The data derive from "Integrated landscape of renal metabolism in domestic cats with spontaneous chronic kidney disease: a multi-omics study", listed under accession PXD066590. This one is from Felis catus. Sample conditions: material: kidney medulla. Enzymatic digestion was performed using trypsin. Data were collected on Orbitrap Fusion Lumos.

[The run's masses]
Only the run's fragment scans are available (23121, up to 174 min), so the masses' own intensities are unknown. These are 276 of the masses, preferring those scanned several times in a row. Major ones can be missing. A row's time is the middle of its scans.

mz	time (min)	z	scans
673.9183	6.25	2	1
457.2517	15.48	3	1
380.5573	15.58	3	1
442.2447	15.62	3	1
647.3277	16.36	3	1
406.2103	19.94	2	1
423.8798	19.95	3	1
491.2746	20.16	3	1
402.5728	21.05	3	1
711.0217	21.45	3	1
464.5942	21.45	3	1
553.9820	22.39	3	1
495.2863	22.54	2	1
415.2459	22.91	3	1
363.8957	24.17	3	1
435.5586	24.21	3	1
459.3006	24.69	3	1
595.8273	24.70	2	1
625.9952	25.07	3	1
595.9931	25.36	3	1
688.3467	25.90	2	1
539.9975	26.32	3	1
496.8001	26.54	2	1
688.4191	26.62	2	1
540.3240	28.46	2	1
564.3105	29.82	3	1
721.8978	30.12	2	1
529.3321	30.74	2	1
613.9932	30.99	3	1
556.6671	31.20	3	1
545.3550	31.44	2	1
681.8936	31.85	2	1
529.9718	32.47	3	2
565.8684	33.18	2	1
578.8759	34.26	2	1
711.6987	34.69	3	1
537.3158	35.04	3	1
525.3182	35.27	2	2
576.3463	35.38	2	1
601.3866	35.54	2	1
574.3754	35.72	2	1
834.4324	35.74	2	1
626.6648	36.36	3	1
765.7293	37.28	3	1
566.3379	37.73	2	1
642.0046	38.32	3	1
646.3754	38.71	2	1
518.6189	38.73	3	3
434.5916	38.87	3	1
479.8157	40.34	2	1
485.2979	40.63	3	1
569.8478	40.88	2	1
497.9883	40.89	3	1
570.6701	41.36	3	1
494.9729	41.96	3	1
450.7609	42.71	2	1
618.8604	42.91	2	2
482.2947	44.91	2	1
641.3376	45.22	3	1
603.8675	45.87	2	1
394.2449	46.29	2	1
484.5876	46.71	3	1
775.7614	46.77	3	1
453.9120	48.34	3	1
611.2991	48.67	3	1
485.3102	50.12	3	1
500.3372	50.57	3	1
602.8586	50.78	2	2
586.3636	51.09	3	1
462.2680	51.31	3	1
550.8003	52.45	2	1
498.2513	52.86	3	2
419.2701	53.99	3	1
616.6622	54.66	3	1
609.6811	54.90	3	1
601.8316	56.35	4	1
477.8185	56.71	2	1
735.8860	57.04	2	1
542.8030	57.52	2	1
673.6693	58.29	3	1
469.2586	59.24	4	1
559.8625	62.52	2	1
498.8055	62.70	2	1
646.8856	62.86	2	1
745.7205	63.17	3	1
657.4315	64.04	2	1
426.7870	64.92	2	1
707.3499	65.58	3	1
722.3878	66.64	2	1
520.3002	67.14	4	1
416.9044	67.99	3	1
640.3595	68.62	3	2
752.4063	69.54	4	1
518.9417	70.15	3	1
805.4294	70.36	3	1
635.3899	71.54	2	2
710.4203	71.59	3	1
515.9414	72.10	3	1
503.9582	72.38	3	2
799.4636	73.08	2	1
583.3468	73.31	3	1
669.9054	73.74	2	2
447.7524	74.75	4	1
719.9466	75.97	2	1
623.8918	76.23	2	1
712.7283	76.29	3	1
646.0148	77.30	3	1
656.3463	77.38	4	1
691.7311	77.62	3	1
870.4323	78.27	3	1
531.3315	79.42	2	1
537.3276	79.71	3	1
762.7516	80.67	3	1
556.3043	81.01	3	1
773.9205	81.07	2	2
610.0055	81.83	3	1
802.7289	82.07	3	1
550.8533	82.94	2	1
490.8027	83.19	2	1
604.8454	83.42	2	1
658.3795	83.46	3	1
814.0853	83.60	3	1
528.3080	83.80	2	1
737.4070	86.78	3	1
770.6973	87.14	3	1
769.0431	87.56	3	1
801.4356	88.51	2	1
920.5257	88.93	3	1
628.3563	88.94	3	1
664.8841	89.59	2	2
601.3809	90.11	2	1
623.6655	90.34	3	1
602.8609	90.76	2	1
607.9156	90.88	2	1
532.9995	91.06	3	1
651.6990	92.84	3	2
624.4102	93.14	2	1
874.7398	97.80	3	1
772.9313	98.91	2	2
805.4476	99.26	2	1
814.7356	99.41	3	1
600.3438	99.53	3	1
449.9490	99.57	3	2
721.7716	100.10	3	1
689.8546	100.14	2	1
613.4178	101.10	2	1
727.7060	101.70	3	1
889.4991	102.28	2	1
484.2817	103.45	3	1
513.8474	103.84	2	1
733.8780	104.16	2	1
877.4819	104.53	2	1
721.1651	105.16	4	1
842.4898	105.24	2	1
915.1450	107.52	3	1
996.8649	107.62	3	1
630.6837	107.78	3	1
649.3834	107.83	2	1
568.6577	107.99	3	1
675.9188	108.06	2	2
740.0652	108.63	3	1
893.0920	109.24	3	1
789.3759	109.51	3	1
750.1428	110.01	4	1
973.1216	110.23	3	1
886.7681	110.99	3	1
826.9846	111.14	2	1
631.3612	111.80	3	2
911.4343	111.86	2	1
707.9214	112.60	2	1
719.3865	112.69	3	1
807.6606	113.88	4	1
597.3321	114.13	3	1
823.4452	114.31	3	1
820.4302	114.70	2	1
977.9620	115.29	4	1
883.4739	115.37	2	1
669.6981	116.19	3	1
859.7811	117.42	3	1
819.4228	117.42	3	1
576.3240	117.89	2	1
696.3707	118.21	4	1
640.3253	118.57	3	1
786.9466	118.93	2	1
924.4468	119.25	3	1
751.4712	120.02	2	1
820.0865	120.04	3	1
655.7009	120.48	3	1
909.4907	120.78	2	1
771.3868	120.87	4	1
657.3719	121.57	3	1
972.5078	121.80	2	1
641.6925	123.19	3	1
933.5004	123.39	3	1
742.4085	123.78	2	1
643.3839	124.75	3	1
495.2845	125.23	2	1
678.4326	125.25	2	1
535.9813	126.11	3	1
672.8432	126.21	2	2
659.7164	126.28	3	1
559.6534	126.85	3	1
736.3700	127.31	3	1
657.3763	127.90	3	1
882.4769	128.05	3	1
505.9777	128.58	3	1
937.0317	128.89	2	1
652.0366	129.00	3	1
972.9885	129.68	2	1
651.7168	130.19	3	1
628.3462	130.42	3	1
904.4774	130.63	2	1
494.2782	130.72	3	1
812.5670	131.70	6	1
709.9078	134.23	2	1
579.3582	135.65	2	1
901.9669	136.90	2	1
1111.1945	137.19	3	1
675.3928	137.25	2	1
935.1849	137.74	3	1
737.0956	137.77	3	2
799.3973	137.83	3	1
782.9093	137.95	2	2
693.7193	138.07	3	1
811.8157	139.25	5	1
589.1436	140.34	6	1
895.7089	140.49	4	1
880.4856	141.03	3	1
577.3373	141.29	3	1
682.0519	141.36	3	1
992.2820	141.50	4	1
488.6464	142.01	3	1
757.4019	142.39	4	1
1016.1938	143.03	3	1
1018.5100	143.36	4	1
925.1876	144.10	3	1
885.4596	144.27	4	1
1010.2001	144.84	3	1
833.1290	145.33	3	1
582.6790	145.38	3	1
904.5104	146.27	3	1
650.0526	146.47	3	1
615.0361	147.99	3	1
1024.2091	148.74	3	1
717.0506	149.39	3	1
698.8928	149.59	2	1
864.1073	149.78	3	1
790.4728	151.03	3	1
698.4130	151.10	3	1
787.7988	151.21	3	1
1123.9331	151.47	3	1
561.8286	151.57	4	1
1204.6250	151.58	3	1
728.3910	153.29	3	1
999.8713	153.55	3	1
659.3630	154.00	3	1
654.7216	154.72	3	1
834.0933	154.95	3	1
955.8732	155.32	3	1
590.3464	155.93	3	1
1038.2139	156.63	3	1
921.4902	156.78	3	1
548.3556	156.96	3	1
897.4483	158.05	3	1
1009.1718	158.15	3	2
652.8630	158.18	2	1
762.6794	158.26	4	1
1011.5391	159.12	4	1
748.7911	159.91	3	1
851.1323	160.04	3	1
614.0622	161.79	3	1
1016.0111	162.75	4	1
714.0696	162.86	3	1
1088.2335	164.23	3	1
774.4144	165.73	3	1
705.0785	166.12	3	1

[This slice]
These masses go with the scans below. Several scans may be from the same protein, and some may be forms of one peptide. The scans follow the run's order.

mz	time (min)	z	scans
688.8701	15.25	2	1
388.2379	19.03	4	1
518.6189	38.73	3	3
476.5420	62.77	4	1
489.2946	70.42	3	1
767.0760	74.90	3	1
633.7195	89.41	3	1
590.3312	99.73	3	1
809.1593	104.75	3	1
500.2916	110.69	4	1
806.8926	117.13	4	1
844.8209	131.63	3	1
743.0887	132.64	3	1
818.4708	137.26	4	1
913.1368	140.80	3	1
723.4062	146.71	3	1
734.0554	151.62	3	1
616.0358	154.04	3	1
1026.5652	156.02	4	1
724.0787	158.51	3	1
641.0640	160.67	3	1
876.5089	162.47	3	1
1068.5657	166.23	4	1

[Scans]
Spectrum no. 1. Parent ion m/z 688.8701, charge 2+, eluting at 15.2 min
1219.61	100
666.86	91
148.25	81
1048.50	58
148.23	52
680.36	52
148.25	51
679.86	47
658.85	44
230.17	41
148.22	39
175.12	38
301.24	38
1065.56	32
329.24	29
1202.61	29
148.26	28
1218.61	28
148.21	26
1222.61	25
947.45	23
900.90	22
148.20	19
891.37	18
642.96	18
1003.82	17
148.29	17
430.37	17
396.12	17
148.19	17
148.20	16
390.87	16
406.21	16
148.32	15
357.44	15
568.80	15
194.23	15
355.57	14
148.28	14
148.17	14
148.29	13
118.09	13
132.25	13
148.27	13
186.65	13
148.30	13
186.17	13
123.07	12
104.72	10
Call: [TMT6plex]-VTSGSTTTTHR [90%]
From: Fibrinogen alpha chain (FGA, A0ABI7Z0H7)
Ion assignments: 175.12: y(1); 230.17: cleaved tag; 301.24: a(1); 329.24: b(1); 679.86: precursor-H2O²⁺; 680.36: precursor-NH3²⁺; 947.45: y(9); 1048.50: y(10); 1065.56: b(9); 1202.61: b(10)

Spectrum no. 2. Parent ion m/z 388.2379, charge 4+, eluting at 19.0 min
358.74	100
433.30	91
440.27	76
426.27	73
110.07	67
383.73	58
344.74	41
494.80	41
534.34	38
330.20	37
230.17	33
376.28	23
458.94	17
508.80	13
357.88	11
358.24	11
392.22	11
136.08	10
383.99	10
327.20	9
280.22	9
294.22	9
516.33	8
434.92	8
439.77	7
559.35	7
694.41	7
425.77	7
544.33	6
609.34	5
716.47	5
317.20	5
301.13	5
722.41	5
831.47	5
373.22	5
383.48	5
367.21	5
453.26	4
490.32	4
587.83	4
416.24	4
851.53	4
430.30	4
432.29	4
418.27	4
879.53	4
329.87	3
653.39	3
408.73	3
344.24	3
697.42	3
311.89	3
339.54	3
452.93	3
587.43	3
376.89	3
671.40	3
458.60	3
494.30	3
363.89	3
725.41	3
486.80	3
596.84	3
Call: [TMT6plex]-K[TMT6plex]EYHTGK[TMT6plex] [99%]
From: Fibrinogen alpha chain (FGA, A0ABI7Z0H7)
Ion assignments: 110.07: immonium H; 136.08: immonium Y; 230.17: cleaved tag; 294.22: b(1)²⁺; 301.13: internal YH; 327.20: y(4)-H2O²⁺; 339.54: b(4)³⁺; 358.74: b(2)²⁺; 373.22: b(5)³⁺; 376.28: y(1); 383.73: precursor-H2O⁴⁺; 383.99: precursor-NH3⁴⁺; 392.22: b(6)³⁺; 408.73: y(5)-H2O²⁺; 433.30: y(2); 440.27: b(3)²⁺; 508.80: b(4)²⁺; 516.33: y(3)-H2O; 534.34: y(3); 587.43: b(1); 587.83: b(6)²⁺; 653.39: y(4)-H2O; 671.40: y(4); 716.47: b(2); 851.53: a(3); 879.53: b(3)

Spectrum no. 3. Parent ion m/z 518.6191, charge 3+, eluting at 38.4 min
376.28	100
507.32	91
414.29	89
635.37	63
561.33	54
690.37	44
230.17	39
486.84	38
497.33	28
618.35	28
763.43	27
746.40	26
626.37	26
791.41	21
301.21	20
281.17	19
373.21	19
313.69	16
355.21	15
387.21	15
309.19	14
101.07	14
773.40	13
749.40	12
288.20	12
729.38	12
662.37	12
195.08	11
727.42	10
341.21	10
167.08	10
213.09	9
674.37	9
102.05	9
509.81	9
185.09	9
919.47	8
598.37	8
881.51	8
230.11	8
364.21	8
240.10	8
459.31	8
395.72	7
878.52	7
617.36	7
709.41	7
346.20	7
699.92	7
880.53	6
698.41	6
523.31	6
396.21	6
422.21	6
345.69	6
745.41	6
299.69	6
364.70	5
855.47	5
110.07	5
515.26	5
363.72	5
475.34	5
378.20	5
Call: [TMT6plex]-ALM[Oxidation]ETQQMK[TMT6plex] [99%]
From: Fibrinogen alpha chain (FGA, A0ABI7Z0H7)
Ion assignments: 101.07: immonium Q; 102.05: immonium E; 230.11: internal TQ; 230.17: cleaved tag; 301.21: b(1); 376.28: y(1); 414.29: b(2); 497.33: b(3)-CH4SO; 507.32: y(2); 561.33: b(3); 617.36: y(3)-H2O; 618.35: y(3)-NH3; 626.37: b(4)-CH4SO; 635.37: y(3); 662.37: a(4); 690.37: b(4); 727.42: b(5)-CH4SO; 746.40: y(4)-NH3; 763.43: y(4); 773.40: b(5)-H2O; 791.41: b(5); 855.47: b(6)-CH4SO; 919.47: b(6)

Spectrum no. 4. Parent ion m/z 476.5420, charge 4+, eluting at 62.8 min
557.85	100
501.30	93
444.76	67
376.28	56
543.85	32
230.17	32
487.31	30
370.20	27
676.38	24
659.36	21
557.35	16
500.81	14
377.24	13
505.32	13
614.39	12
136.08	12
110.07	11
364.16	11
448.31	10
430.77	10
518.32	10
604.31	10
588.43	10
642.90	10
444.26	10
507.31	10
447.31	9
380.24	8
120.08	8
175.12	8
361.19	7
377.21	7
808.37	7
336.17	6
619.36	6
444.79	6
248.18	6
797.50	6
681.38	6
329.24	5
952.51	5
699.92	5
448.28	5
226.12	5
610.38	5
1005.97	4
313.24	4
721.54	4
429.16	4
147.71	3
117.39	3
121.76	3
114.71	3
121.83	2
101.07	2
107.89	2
Call: [TMT6plex]-GDK[TMT6plex]ELLIGNEK[TMT6plex] [99%]
From: Fibrinogen alpha chain (FGA, A0ABI7Z0H7)
Ion assignments: 230.17: cleaved tag; 376.28: y(1); 380.24: b(3)²⁺; 444.76: b(4)²⁺; 487.31: y(2)-H2O; 501.30: b(5)²⁺; 505.32: y(2); 557.85: b(6)²⁺; 614.39: b(7)²⁺; 619.36: y(3); 642.90: b(8)²⁺; 659.36: y(4)-NH3; 676.38: y(4); 699.92: b(9)²⁺

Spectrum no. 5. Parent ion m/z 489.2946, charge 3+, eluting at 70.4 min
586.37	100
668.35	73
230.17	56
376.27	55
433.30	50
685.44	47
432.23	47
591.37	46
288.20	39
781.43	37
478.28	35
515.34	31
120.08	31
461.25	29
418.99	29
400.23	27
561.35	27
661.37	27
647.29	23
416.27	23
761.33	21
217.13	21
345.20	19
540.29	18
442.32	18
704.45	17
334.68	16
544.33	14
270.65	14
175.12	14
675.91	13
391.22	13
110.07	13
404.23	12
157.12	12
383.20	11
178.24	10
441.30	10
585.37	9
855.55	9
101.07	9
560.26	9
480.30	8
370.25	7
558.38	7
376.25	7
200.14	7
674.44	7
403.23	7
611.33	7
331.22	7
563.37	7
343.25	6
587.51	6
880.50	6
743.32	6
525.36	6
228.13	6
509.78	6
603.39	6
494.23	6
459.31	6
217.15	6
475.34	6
Call: [TMT6plex]-SVVAVLGAHDLR [99%]
From: Peptidase S1 domain-containing protein (ELANE, A0ABI8A6X0)
Ion assignments: 110.07: immonium H; 175.12: y(1); 230.17: cleaved tag; 270.65: y(4)²⁺; 288.20: y(2); 334.68: y(6)²⁺; 391.22: y(7)²⁺; 403.23: y(3); 416.27: b(2); 515.34: b(3); 540.29: y(4); 558.38: a(4); 586.37: b(4); 611.33: y(5); 668.35: y(6); 685.44: b(5); 781.43: y(7); 855.55: b(7); 880.50: y(8)

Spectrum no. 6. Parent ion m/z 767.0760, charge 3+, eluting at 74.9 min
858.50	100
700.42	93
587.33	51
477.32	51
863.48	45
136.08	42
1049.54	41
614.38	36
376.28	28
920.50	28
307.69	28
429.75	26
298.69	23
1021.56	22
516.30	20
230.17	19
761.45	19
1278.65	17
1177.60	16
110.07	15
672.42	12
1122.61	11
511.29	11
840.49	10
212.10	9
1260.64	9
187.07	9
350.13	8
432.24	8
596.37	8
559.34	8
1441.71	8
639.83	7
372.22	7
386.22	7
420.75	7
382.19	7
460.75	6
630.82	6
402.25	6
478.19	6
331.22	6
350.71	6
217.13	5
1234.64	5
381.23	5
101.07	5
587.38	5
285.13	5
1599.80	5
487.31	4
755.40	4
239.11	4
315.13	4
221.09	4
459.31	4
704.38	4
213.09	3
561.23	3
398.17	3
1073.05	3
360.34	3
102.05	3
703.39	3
Call: [TMT6plex]-TANAIYGEQTYPFHTK[TMT6plex] [99%]
From: Serpin B10 (SERPINB10, A0ABI7X796)
Ion assignments: 101.07: immonium Q; 102.05: immonium E; 110.07: immonium H; 136.08: immonium Y; 187.07: internal GE; 221.09: internal YG; 230.17: cleaved tag; 239.11: internal HT; 285.13: internal FH; 298.69: y(3)-H2O²⁺; 307.69: y(3)²⁺; 315.13: internal GEQ; 331.22: b(1); 350.13: internal YGE; 372.22: y(4)-H2O²⁺; 376.28: y(1); 381.23: y(4)²⁺; 382.19: internal PFH; 402.25: b(2); 420.75: y(5)-H2O²⁺; 429.75: y(5)²⁺; 459.31: y(2)-H2O; 477.32: y(2); 478.19: internal YGEQ; 511.29: y(6)²⁺; 516.30: b(3); 559.34: a(4); 587.33: b(4); 596.37: y(3)-H2O; 614.38: y(3); 672.42: a(5); 700.42: b(5); 761.45: y(4); 840.49: y(5)-H2O; 858.50: y(5); 863.48: b(6); 920.50: b(7); 1021.56: y(6); 1049.54: b(8); 1122.61: y(7); 1177.60: b(9); 1260.64: b(10)-H2O; 1278.65: b(10); 1441.71: b(11); 1599.80: y(11)

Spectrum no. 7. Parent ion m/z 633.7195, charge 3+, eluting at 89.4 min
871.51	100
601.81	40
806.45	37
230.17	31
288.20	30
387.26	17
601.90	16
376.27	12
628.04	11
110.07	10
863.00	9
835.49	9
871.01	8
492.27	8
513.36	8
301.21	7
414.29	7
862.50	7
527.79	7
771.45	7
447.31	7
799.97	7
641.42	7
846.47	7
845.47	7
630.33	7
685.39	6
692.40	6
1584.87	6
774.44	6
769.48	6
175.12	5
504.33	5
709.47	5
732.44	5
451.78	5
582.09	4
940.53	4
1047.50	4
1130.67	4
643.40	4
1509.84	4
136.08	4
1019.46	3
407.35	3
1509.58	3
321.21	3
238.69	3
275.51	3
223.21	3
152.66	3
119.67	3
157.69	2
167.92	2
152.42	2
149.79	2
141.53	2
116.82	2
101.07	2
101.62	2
Call: [TMT6plex]-ALVQQVEELRQK[TMT6plex] [99%]
From: Apolipoprotein A-IV (APOA4, M3W955)
Ion assignments: 101.07: immonium Q; 230.17: cleaved tag; 301.21: b(1); 376.27: y(1); 387.26: y(4)²⁺; 414.29: b(2); 451.78: y(5)²⁺; 504.33: y(2); 513.36: b(3); 628.04: precursor-NH3³⁺; 641.42: b(4); 643.40: y(3)-NH3; 685.39: y(9)-NH3²⁺; 769.48: b(5); 799.97: y(11)²⁺; 1130.67: y(7)

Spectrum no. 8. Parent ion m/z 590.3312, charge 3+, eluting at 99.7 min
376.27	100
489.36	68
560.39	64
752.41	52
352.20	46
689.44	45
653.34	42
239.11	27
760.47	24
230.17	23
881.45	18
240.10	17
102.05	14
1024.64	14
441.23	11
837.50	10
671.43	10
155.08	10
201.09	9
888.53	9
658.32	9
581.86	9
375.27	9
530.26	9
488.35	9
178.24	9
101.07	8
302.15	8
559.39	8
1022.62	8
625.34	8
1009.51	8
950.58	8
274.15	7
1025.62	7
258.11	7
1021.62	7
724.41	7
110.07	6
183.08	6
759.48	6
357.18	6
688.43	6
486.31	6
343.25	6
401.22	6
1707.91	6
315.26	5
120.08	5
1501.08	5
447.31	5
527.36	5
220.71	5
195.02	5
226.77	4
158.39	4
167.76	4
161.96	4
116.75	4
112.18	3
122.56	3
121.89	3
Call: THLPGFVEQAEALK[TMT6plex] [99%]
From: Peroxiredoxin-5 (A0ABI7YRC6)
Ion assignments: 101.07: immonium Q; 102.05: immonium E; 110.07: immonium H; 120.08: immonium F; 155.08: internal PG; 183.08: internal AE-H2O; 201.09: internal AE; 230.17: cleaved tag; 239.11: b(2); 240.10: internal EQ-H2O; 258.11: internal EQ; 302.15: internal PGF; 352.20: b(3); 357.18: internal VEQ; 376.27: y(1); 401.22: internal PGFV; 441.23: b(8)²⁺; 489.36: y(2); 530.26: internal PGFVE; 560.39: y(3); 625.34: a(6); 653.34: b(6); 658.32: internal PGFVEQ; 671.43: y(4)-H2O; 689.44: y(4); 724.41: a(7); 752.41: b(7); 760.47: y(5); 881.45: b(8); 888.53: y(6); 1009.51: b(9)

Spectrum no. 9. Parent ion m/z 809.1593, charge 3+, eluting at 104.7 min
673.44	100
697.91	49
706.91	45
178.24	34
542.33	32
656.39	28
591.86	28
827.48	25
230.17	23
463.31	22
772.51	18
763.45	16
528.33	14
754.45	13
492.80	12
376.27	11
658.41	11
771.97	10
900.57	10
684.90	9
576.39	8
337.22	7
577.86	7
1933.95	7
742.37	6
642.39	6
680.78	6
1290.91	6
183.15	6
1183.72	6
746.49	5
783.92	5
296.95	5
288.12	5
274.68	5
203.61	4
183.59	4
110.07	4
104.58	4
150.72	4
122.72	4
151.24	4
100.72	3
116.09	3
Call: [TMT6plex]-K[TMT6plex]ENGPVVETIQVPLSK[TMT6plex] [99%]
From: polyribonucleotide nucleotidyltransferase (PNPT1, A0ABI7VQZ0)
Ion assignments: 230.17: cleaved tag; 337.22: y(4)²⁺; 376.27: y(1); 463.31: y(2); 492.80: b(5)²⁺; 542.33: b(6)²⁺; 576.39: y(3); 591.86: b(7)²⁺; 656.39: b(8)²⁺; 673.44: y(4); 697.91: b(9)-H2O²⁺; 706.91: b(9)²⁺; 754.45: b(10)-H2O²⁺; 763.45: b(10)²⁺; 772.51: y(5); 827.48: b(11)²⁺; 900.57: y(6)

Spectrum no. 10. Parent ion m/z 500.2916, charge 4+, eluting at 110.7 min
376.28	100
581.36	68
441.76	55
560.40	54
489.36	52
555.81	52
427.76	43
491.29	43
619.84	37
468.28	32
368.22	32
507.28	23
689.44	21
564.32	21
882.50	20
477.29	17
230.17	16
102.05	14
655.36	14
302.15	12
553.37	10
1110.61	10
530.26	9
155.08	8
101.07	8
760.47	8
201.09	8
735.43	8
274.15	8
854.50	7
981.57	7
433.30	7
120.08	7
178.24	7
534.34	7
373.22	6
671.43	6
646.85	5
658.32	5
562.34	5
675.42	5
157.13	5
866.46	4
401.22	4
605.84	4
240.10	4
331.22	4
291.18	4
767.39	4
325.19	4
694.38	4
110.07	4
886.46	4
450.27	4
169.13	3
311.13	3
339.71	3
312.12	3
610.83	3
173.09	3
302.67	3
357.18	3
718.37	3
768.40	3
Against scan 8, the neutral mass is about 229.17 Da heavier. Recurring here: scan 8's y(1), y(2), y(3), y(4) and y(5). Shifted by that mass: that scan's b(2) to 468.28, b(3) to 581.36, b(6) to 882.50, b(7) to 981.57, b(8) to 1110.61.
Call: [TMT6plex]-THLPGFVEQAEALK[TMT6plex] [99%]
From: Peroxiredoxin-5 (A0ABI7YRC6)
Ion assignments: 101.07: immonium Q; 102.05: immonium E; 110.07: immonium H; 120.08: immonium F; 155.08: internal PG; 173.09: internal AE-CO; 201.09: internal AE; 230.17: cleaved tag; 291.18: b(3)²⁺; 302.15: internal PGF; 331.22: b(1); 339.71: b(4)²⁺; 357.18: internal VEQ; 368.22: b(5)²⁺; 376.28: y(1); 401.22: internal PGFV; 441.76: b(6)²⁺; 450.27: b(2)-H2O; 468.28: b(2); 489.36: y(2); 491.29: b(7)²⁺; 530.26: internal PGFVE; 553.37: a(3); 555.81: b(8)²⁺; 560.40: y(3); 581.36: b(3); 610.83: b(9)-H2O²⁺; 619.84: b(9)²⁺; 646.85: b(10)-NH3²⁺; 655.36: b(10)²⁺; 658.32: internal PGFVEQ; 671.43: y(4)-H2O; 689.44: y(4); 735.43: b(5); 760.47: y(5); 854.50: a(6); 882.50: b(6); 981.57: b(7); 1110.61: b(8)

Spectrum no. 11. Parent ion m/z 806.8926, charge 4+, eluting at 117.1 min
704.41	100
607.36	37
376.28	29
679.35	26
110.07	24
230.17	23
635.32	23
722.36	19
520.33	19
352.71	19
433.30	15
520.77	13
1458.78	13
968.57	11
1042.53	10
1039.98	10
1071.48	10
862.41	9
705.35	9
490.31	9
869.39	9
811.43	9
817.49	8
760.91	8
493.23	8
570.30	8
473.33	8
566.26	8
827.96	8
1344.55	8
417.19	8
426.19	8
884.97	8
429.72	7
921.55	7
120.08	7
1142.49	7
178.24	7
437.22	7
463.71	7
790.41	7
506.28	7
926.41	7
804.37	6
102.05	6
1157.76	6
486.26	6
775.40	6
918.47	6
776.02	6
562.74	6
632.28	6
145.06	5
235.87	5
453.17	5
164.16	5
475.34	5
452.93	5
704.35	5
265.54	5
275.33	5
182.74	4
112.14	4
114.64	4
Call: [TMT6plex]-EFESM[Oxidation]GSESDIFTHLGEHELPSSGK[TMT6plex] [99%]
From: Fibrinogen alpha chain (FGA, A0ABI7Z0H7)
Ion assignments: 102.05: immonium E; 110.07: immonium H; 120.08: immonium F; 145.06: internal GS; 230.17: cleaved tag; 352.71: y(5)²⁺; 376.28: y(1); 433.30: y(2); 437.22: internal HLGE; 453.17: internal GEHE; 506.28: b(2); 520.33: y(3); 607.36: y(4); 635.32: b(3); 704.35: b(4)-H2O; 704.41: y(5); 722.36: b(4); 817.49: y(6); 862.41: b(6)-CH4SO; 869.39: b(5); 926.41: b(6); 1071.48: b(17)²⁺; 1142.49: b(8); 1344.55: b(10)

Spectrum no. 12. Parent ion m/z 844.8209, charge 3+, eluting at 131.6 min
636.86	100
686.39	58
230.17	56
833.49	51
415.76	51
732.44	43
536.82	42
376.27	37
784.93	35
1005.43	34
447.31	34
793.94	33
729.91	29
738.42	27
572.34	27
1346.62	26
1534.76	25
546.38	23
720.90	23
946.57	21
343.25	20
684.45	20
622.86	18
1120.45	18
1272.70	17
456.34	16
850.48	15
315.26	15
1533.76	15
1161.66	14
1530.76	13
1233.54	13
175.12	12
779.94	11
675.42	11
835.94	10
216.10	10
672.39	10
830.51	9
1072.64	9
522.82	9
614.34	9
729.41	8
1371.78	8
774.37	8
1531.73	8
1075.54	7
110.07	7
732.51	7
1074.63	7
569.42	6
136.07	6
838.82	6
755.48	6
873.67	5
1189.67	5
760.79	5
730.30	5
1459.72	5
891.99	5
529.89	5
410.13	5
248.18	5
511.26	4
Call: [TMT6plex]-K[TMT6plex]QDLEAEVSQLTGEVAK[TMT6plex] [99%]
From: Diaphanous related formin 1 (DIAPH1, A0ABI8AE15)
Ion assignments: 216.10: internal SQ; 230.17: cleaved tag; 376.27: y(1); 415.76: b(3)²⁺; 447.31: y(2); 536.82: b(5)²⁺; 546.38: y(3); 572.34: b(6)²⁺; 636.86: b(7)²⁺; 675.42: y(4); 686.39: b(8)²⁺; 720.90: b(9)-H2O²⁺; 729.91: b(9)²⁺; 732.44: y(5); 784.93: b(10)-H2O²⁺; 793.94: b(10)²⁺; 830.51: b(3); 833.49: y(6); 838.82: precursor-H2O³⁺; 850.48: b(11)²⁺; 891.99: b(12)-H2O²⁺; 946.57: y(7); 1072.64: b(5); 1074.63: y(8); 1161.66: y(9); 1371.78: b(8)

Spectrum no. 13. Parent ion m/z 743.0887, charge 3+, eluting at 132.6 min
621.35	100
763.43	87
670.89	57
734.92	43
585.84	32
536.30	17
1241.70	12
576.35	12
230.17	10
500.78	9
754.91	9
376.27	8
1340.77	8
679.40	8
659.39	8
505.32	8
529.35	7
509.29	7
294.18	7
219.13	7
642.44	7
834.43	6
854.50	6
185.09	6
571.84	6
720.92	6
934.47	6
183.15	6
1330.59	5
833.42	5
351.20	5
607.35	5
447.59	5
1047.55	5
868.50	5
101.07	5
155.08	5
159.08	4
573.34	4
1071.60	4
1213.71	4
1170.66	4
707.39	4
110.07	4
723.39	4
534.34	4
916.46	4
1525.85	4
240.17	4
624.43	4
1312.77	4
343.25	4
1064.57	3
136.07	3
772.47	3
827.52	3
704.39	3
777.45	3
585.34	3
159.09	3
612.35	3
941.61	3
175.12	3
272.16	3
Call: [TMT6plex]-GSRVEIEAVAVQGPLTTASL [90%]
From: 2-iminobutanoate/2-iminopropanoate deaminase (A0ABI7YKF6)
Ion assignments: 101.07: immonium Q; 155.08: internal GP; 159.08: internal AS; 219.13: y(2); 230.17: cleaved tag; 272.16: y(3)-H2O; 500.78: b(7)²⁺; 536.30: b(8)²⁺; 585.84: b(9)²⁺; 612.35: b(10)-H2O²⁺; 621.35: b(10)²⁺; 670.89: b(11)²⁺; 734.92: b(12)²⁺; 754.91: b(13)-NH3²⁺; 763.43: b(13)²⁺; 854.50: b(6)-NH3; 868.50: b(15)²⁺; 1071.60: b(8); 1170.66: b(9); 1213.71: a(10); 1241.70: b(10); 1312.77: a(11); 1340.77: b(11); 1525.85: b(13)

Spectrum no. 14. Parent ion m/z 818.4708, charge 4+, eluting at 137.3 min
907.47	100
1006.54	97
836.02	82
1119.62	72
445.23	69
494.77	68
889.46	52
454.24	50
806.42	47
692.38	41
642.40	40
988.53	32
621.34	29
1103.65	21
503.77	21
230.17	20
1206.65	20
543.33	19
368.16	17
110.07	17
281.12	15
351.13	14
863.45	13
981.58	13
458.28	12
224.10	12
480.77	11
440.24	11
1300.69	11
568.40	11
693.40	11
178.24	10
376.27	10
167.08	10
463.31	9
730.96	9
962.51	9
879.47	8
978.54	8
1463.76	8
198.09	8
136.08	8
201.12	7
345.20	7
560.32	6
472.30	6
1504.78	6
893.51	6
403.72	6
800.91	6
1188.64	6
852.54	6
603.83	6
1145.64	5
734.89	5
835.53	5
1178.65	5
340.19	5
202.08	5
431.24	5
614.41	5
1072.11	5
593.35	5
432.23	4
Call: [TMT6plex]-LEAVPLEFGDYHPLK[TMT6plex]PITVTESK[TMT6plex] [99%]
From: VPS35 endosomal protein-sorting factor-like (VPS35L, A0ABI7ZDQ0)
Ion assignments: 110.07: immonium H; 136.08: immonium Y; 230.17: cleaved tag; 340.19: internal PLE; 376.27: y(1); 463.31: y(2); 472.30: b(2); 543.33: b(3); 568.40: internal PLK[TMT6plex]; 614.41: a(4); 642.40: b(4); 693.40: y(4); 730.96: y(9)²⁺; 800.91: b(12)²⁺; 836.02: y(11)²⁺; 852.54: b(6); 893.51: y(6); 981.58: b(7); 1072.11: y(15)²⁺; 1103.65: y(8); 1145.64: y(16)²⁺; 1300.69: b(10); 1463.76: b(11)

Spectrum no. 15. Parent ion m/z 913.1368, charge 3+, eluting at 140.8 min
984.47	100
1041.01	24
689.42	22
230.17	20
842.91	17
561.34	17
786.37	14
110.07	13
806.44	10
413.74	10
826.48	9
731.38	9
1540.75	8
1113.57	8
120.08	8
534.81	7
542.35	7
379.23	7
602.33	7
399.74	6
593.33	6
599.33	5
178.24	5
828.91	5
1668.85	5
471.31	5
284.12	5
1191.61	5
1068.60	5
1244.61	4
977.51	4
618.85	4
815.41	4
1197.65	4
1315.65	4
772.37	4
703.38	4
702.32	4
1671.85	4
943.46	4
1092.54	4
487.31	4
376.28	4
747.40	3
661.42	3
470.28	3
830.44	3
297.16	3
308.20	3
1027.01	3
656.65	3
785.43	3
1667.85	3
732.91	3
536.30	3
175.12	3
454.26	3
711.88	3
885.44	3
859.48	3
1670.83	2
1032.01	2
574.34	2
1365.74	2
Call: [TMT6plex]-LQAFHIEEPQAMGLQLYYNSR [99%]
From: Serpin B10 (SERPINB10, A0ABI7X796)
Ion assignments: 110.07: immonium H; 120.08: immonium F; 175.12: y(1); 230.17: cleaved tag; 297.16: internal PQA; 413.74: b(5)²⁺; 470.28: b(6)²⁺; 471.31: b(2); 534.81: b(7)²⁺; 542.35: b(3); 599.33: b(8)²⁺; 661.42: a(4); 689.42: b(4); 702.32: y(5); 711.88: b(10)²⁺; 747.40: b(11)²⁺; 815.41: y(6); 826.48: b(5); 943.46: y(7); 1068.60: b(7); 1113.57: y(9); 1197.65: b(8); 1244.61: y(10); 1315.65: y(11); 1540.75: y(13)

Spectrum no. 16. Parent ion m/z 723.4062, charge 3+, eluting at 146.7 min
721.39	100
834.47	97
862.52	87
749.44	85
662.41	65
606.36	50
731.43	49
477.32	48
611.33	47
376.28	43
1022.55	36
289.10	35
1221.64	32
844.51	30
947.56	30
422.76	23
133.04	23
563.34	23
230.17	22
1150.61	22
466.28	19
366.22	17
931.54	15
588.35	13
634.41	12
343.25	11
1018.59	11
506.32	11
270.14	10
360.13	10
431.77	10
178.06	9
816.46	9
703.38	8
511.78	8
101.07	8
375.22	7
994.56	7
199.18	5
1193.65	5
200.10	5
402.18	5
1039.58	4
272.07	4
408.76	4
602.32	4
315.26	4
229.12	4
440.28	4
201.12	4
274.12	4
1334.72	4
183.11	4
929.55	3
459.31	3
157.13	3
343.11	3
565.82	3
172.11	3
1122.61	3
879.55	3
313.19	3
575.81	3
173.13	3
Call: [TMT6plex]-LYGVSLC[Carbamidomethyl]QAILDETK[TMT6plex] [99%]
From: Annexin (ANXA1, A0ABI7YAP7)
Ion assignments: 101.07: immonium Q; 133.04: immonium C(cam); 172.11: internal QA-CO; 173.13: internal SL-CO; 183.11: internal SL-H2O; 200.10: internal QA; 201.12: internal SL; 229.12: internal LD; 230.17: cleaved tag; 274.12: internal LC[Carbamidomethyl]; 289.10: internal C[Carbamidomethyl]Q; 313.19: internal QAI; 315.26: a(1); 343.25: b(1); 360.13: internal C[Carbamidomethyl]QA; 376.28: y(1); 402.18: internal LC[Carbamidomethyl]Q; 459.31: y(2)-H2O; 477.32: y(2); 506.32: b(2); 563.34: b(3); 588.35: y(3)-H2O; 606.36: y(3); 634.41: a(4); 662.41: b(4); 703.38: y(4)-H2O; 721.39: y(4); 731.43: b(5)-H2O; 749.44: b(5); 816.46: y(5)-H2O; 834.47: y(5); 844.51: b(6)-H2O; 862.52: b(6); 929.55: y(6)-H2O; 947.56: y(6); 994.56: a(7); 1018.59: y(7); 1022.55: b(7); 1122.61: a(8); 1150.61: b(8); 1193.65: a(9); 1221.64: b(9); 1334.72: b(10)

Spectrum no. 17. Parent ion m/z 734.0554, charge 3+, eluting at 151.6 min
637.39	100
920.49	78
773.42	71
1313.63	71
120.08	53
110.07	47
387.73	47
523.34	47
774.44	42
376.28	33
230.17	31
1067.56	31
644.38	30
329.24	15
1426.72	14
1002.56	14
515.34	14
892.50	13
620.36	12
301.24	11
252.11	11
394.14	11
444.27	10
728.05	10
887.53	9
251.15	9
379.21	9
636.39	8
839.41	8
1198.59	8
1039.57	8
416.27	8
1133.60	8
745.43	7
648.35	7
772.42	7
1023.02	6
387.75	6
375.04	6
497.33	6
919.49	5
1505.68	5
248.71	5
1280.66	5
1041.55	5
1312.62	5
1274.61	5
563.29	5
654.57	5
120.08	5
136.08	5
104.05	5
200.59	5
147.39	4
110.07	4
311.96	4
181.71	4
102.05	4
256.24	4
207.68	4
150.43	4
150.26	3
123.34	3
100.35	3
Call: [TMT6plex]-VSVEEFFMDLHNFK[TMT6plex] [99%]
From: Diaphanous related formin 1 (DIAPH1, A0ABI8AE15)
Ion assignments: 102.05: immonium E; 104.05: immonium M; 110.07: immonium H; 120.08: immonium F; 230.17: cleaved tag; 251.15: internal LH; 252.11: internal HN; 301.24: a(1); 329.24: b(1); 376.28: y(1); 379.21: y(4)-NH3²⁺; 387.73: y(4)²⁺; 394.14: internal FMD; 416.27: b(2); 444.27: y(5)²⁺; 497.33: b(3)-H2O; 515.34: b(3); 523.34: y(2); 620.36: y(3)-NH3; 637.39: y(3); 644.38: b(4); 728.05: precursor-H2O³⁺; 745.43: a(5); 773.42: b(5); 774.44: y(4); 839.41: b(12)²⁺; 887.53: y(5); 892.50: a(6); 920.49: b(6); 1002.56: y(6); 1039.57: a(7); 1067.56: b(7); 1133.60: y(7); 1198.59: b(8); 1280.66: y(8); 1313.63: b(9); 1426.72: b(10)

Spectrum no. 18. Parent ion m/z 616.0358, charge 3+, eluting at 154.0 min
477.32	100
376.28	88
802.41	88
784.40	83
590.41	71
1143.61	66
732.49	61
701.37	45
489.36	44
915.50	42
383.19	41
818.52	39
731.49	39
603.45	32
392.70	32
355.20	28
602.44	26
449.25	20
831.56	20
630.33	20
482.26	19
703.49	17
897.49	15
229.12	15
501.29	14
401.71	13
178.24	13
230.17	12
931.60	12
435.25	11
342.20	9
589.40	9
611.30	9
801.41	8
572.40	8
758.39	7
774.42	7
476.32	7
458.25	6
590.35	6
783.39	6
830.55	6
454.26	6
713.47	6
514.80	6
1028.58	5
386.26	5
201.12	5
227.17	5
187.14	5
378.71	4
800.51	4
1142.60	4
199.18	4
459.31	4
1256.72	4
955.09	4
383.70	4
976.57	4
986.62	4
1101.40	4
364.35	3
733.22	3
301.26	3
Call: [TMT6plex]-GVDEATIIDILTK[TMT6plex] [99%]
From: Annexin (ANXA1, A0ABI7YAP7)
Ion assignments: 199.18: internal II-CO; 201.12: internal ID-CO; 227.17: internal II; 229.12: internal ID; 230.17: cleaved tag; 342.20: internal IID; 376.28: y(1); 386.26: b(2); 459.31: y(2)-H2O; 477.32: y(2); 501.29: b(3); 572.40: y(3)-H2O; 590.41: y(3); 630.33: b(4); 701.37: b(5); 703.49: y(4); 774.42: a(6); 784.40: b(6)-H2O; 800.51: y(5)-H2O; 802.41: b(6); 818.52: y(5); 897.49: b(7)-H2O; 915.50: b(7); 931.60: y(6); 1028.58: b(8); 1143.61: b(9)

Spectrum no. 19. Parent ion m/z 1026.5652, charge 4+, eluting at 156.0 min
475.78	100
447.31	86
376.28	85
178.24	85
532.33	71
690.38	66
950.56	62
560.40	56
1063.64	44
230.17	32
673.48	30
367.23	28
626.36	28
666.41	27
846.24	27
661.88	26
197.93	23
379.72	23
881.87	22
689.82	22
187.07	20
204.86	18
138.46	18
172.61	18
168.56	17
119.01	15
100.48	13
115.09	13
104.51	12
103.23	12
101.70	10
Call: [TMT6plex]-HVTVIGGGLMGAGIAQVAAATGHTVMLVDQTEDILAK[TMT6plex] [90%]
From: 3-hydroxyacyl-CoA dehydrogenase (HADH, A0ABI7YC58)
Ion assignments: 230.17: cleaved tag; 367.23: b(1); 376.28: y(1); 447.31: y(2); 475.78: b(8)²⁺; 532.33: b(9)²⁺; 560.40: y(3); 626.36: b(11)²⁺; 661.88: b(12)²⁺; 666.41: b(4); 673.48: y(4); 690.38: b(13)²⁺; 950.56: b(8); 1063.64: b(9)

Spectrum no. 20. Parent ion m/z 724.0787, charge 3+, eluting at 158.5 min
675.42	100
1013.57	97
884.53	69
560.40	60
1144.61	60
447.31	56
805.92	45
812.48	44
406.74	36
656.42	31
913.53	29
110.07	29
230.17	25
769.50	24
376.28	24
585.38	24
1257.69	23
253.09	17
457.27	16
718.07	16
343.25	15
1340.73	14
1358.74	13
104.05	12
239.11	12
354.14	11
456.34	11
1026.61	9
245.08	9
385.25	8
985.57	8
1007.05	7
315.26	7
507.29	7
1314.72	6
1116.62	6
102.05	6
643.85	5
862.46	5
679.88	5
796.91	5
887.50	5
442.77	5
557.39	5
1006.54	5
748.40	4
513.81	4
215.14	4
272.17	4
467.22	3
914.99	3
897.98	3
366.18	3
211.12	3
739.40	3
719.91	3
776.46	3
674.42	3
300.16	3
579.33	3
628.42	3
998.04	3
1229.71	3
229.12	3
Call: [TMT6plex]-LLEALDEMLTHDIAK[TMT6plex] [99%]
From: EH domain containing 2 (EHD2, A0ABI8ACV1)
Ion assignments: 102.05: immonium E; 104.05: immonium M; 110.07: immonium H; 211.12: internal TH-CO; 215.14: internal LT; 229.12: internal LD; 230.17: cleaved tag; 239.11: internal TH; 245.08: internal DE; 253.09: internal HD; 300.16: internal ALD; 315.26: a(1); 343.25: b(1); 354.14: internal THD; 366.18: internal HDI; 376.28: y(1); 406.74: y(5)²⁺; 447.31: y(2); 456.34: b(2); 457.27: y(6)²⁺; 467.22: internal LTHD; 513.81: y(7)²⁺; 557.39: a(3); 560.40: y(3); 579.33: y(8)²⁺; 585.38: b(3); 628.42: a(4); 643.85: y(9)²⁺; 656.42: b(4); 675.42: y(4); 718.07: precursor-H2O³⁺; 739.40: b(11)-H2O²⁺; 748.40: b(11)²⁺; 769.50: b(5); 796.91: b(12)-H2O²⁺; 805.92: b(12)²⁺; 812.48: y(5); 862.46: b(13)²⁺; 884.53: b(6); 897.98: b(14)²⁺; 913.53: y(6); 985.57: a(7); 1013.57: b(7); 1026.61: y(7); 1116.62: a(8); 1144.61: b(8); 1229.71: a(9); 1257.69: b(9); 1340.73: b(10)-H2O; 1358.74: b(10)

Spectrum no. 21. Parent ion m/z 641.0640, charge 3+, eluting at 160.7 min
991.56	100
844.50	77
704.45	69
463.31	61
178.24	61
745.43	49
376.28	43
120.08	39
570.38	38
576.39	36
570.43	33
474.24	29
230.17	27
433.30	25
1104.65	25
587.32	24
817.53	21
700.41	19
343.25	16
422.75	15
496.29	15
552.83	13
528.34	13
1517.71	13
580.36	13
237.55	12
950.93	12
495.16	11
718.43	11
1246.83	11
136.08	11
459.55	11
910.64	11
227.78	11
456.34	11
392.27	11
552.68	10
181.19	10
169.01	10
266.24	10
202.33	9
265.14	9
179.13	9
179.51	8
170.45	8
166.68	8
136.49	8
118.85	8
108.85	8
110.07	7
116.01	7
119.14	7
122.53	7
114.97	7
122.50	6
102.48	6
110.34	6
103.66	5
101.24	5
Call: [TMT6plex]-LSSLDVFIIGAISK[TMT6plex] [99%]
From: Solute carrier family 25 member 17 (SLC25A17, A0ABI8ABR3)
Ion assignments: 120.08: immonium F; 230.17: cleaved tag; 343.25: b(1); 376.28: y(1); 463.31: y(2); 576.39: y(3); 580.36: y(9)-NH3²⁺; 704.45: y(5); 745.43: b(5); 817.53: y(6); 844.50: b(6); 991.56: b(7); 1104.65: b(8)

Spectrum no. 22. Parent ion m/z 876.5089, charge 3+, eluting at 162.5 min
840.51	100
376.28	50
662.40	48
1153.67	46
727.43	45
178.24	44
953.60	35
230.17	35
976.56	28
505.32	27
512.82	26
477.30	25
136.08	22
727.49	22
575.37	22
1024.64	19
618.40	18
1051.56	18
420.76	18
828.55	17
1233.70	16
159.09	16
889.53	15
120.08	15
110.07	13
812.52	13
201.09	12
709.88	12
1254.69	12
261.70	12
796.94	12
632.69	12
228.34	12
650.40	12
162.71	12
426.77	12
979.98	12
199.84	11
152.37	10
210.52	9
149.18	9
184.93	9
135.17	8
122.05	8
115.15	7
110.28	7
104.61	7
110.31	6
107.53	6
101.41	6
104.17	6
Call: [TMT6plex]-QQLAGLIAELQGSLSNLSQAK[TMT6plex] [99%]
From: Nuclear mitotic apparatus protein 1 N-terminal hook domain-containing protein (NUMA1, A0ABI8A9V2)
Ion assignments: 201.09: internal AE; 230.17: cleaved tag; 376.28: y(1); 575.37: y(3); 662.40: y(4); 727.43: b(5); 812.52: a(6); 840.51: b(6); 889.53: y(6); 953.60: b(7); 976.56: y(7); 1024.64: b(8); 1153.67: b(9); 1233.70: y(10)

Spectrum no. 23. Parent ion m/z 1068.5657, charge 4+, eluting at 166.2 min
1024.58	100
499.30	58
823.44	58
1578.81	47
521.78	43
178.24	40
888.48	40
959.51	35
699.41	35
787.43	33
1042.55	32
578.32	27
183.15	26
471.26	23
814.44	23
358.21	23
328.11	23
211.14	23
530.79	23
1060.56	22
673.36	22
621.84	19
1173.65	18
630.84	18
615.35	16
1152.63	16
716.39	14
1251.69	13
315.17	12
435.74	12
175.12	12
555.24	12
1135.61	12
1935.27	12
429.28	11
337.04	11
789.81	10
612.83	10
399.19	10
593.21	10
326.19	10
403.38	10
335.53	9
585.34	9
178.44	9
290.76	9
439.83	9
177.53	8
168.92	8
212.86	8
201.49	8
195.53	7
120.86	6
Call: [TMT6plex]-AWQTATATLSASNLIYPIFVTDVPDDVQPIDSLPGVAR [90%]
From: Delta-aminolevulinic acid dehydratase (ALAD, A0ABI7XYL0)
Ion assignments: 175.12: y(1); 183.15: internal PI-CO; 211.14: internal PI; 315.17: internal SNL; 328.11: internal PDD; 358.21: internal PIF; 499.30: y(5); 555.24: internal PDDVQ; 615.35: b(3); 673.36: internal PIFVTD; 699.41: y(7); 716.39: b(4); 787.43: b(5); 814.44: y(8); 888.48: b(6); 959.51: b(7); 1024.58: y(10); 1042.55: b(8)-H2O; 1060.56: b(8); 1135.61: y(11)-NH3; 1152.63: y(11); 1173.65: b(9); 1578.81: y(15)

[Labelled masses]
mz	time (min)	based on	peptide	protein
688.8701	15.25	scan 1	[TMT6plex]-VTSGSTTTTHR	FGA
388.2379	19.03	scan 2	[TMT6plex]-K[TMT6plex]EYHTGK[TMT6plex]	FGA
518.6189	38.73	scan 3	[TMT6plex]-ALM[Oxidation]ETQQMK[TMT6plex]	FGA
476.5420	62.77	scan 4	[TMT6plex]-GDK[TMT6plex]ELLIGNEK[TMT6plex]	FGA
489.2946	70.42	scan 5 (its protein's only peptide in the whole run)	[TMT6plex]-SVVAVLGAHDLR	ELANE (rests on one peptide)
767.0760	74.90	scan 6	[TMT6plex]-TANAIYGEQTYPFHTK[TMT6plex]	SERPINB10
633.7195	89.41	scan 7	[TMT6plex]-ALVQQVEELRQK[TMT6plex]	APOA4
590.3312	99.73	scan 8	THLPGFVEQAEALK[TMT6plex]	Peroxiredoxin-5 (A0ABI7YRC6)
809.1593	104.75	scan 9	[TMT6plex]-K[TMT6plex]ENGPVVETIQVPLSK[TMT6plex]	PNPT1
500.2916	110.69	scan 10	[TMT6plex]-THLPGFVEQAEALK[TMT6plex]	Peroxiredoxin-5 (A0ABI7YRC6)
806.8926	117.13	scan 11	[TMT6plex]-EFESM[Oxidation]GSESDIFTHLGEHELPSSGK[TMT6plex]	FGA
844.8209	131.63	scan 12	[TMT6plex]-K[TMT6plex]QDLEAEVSQLTGEVAK[TMT6plex]	DIAPH1
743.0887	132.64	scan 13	[TMT6plex]-GSRVEIEAVAVQGPLTTASL	2-iminobutanoate/2-iminopropanoate deaminase (A0ABI7YKF6)
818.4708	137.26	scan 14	[TMT6plex]-LEAVPLEFGDYHPLK[TMT6plex]PITVTESK[TMT6plex]	VPS35L
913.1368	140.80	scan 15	[TMT6plex]-LQAFHIEEPQAMGLQLYYNSR	SERPINB10
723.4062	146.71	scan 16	[TMT6plex]-LYGVSLC[Carbamidomethyl]QAILDETK[TMT6plex]	ANXA1
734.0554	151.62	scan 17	[TMT6plex]-VSVEEFFMDLHNFK[TMT6plex]	DIAPH1
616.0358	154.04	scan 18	[TMT6plex]-GVDEATIIDILTK[TMT6plex]	ANXA1
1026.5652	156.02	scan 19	[TMT6plex]-HVTVIGGGLMGAGIAQVAAATGHTVMLVDQTEDILAK[TMT6plex]	HADH
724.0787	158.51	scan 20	[TMT6plex]-LLEALDEMLTHDIAK[TMT6plex]	EHD2
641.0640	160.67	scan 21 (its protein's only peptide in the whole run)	[TMT6plex]-LSSLDVFIIGAISK[TMT6plex]	SLC25A17 (rests on one peptide)
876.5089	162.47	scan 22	[TMT6plex]-QQLAGLIAELQGSLSNLSQAK[TMT6plex]	NUMA1
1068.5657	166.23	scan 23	[TMT6plex]-AWQTATATLSASNLIYPIFVTDVPDDVQPIDSLPGVAR	ALAD

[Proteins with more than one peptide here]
- Scans 1, 2, 3, 4 and 11: 5 peptides of Fibrinogen alpha chain (FGA, A0ABI7Z0H7). These scans cover residues 250-258, 470-476, 482-503 and 578-602 of its 901 residues.
- Scans 6 and 15: 2 peptides of Serpin B10 (SERPINB10, A0ABI7X796). These scans cover residues 109-124 and 225-245 of its 396 residues.
- Scans 12 and 17: 2 peptides of Diaphanous related formin 1 (DIAPH1, A0ABI8AE15). These scans cover residues 534-550 and 1147-1160 of its 1290 residues.
- Scans 16 and 18: 2 peptides of Annexin (ANXA1, A0ABI7YAP7). These scans cover residues 78-90 and 337-351 of its 364 residues.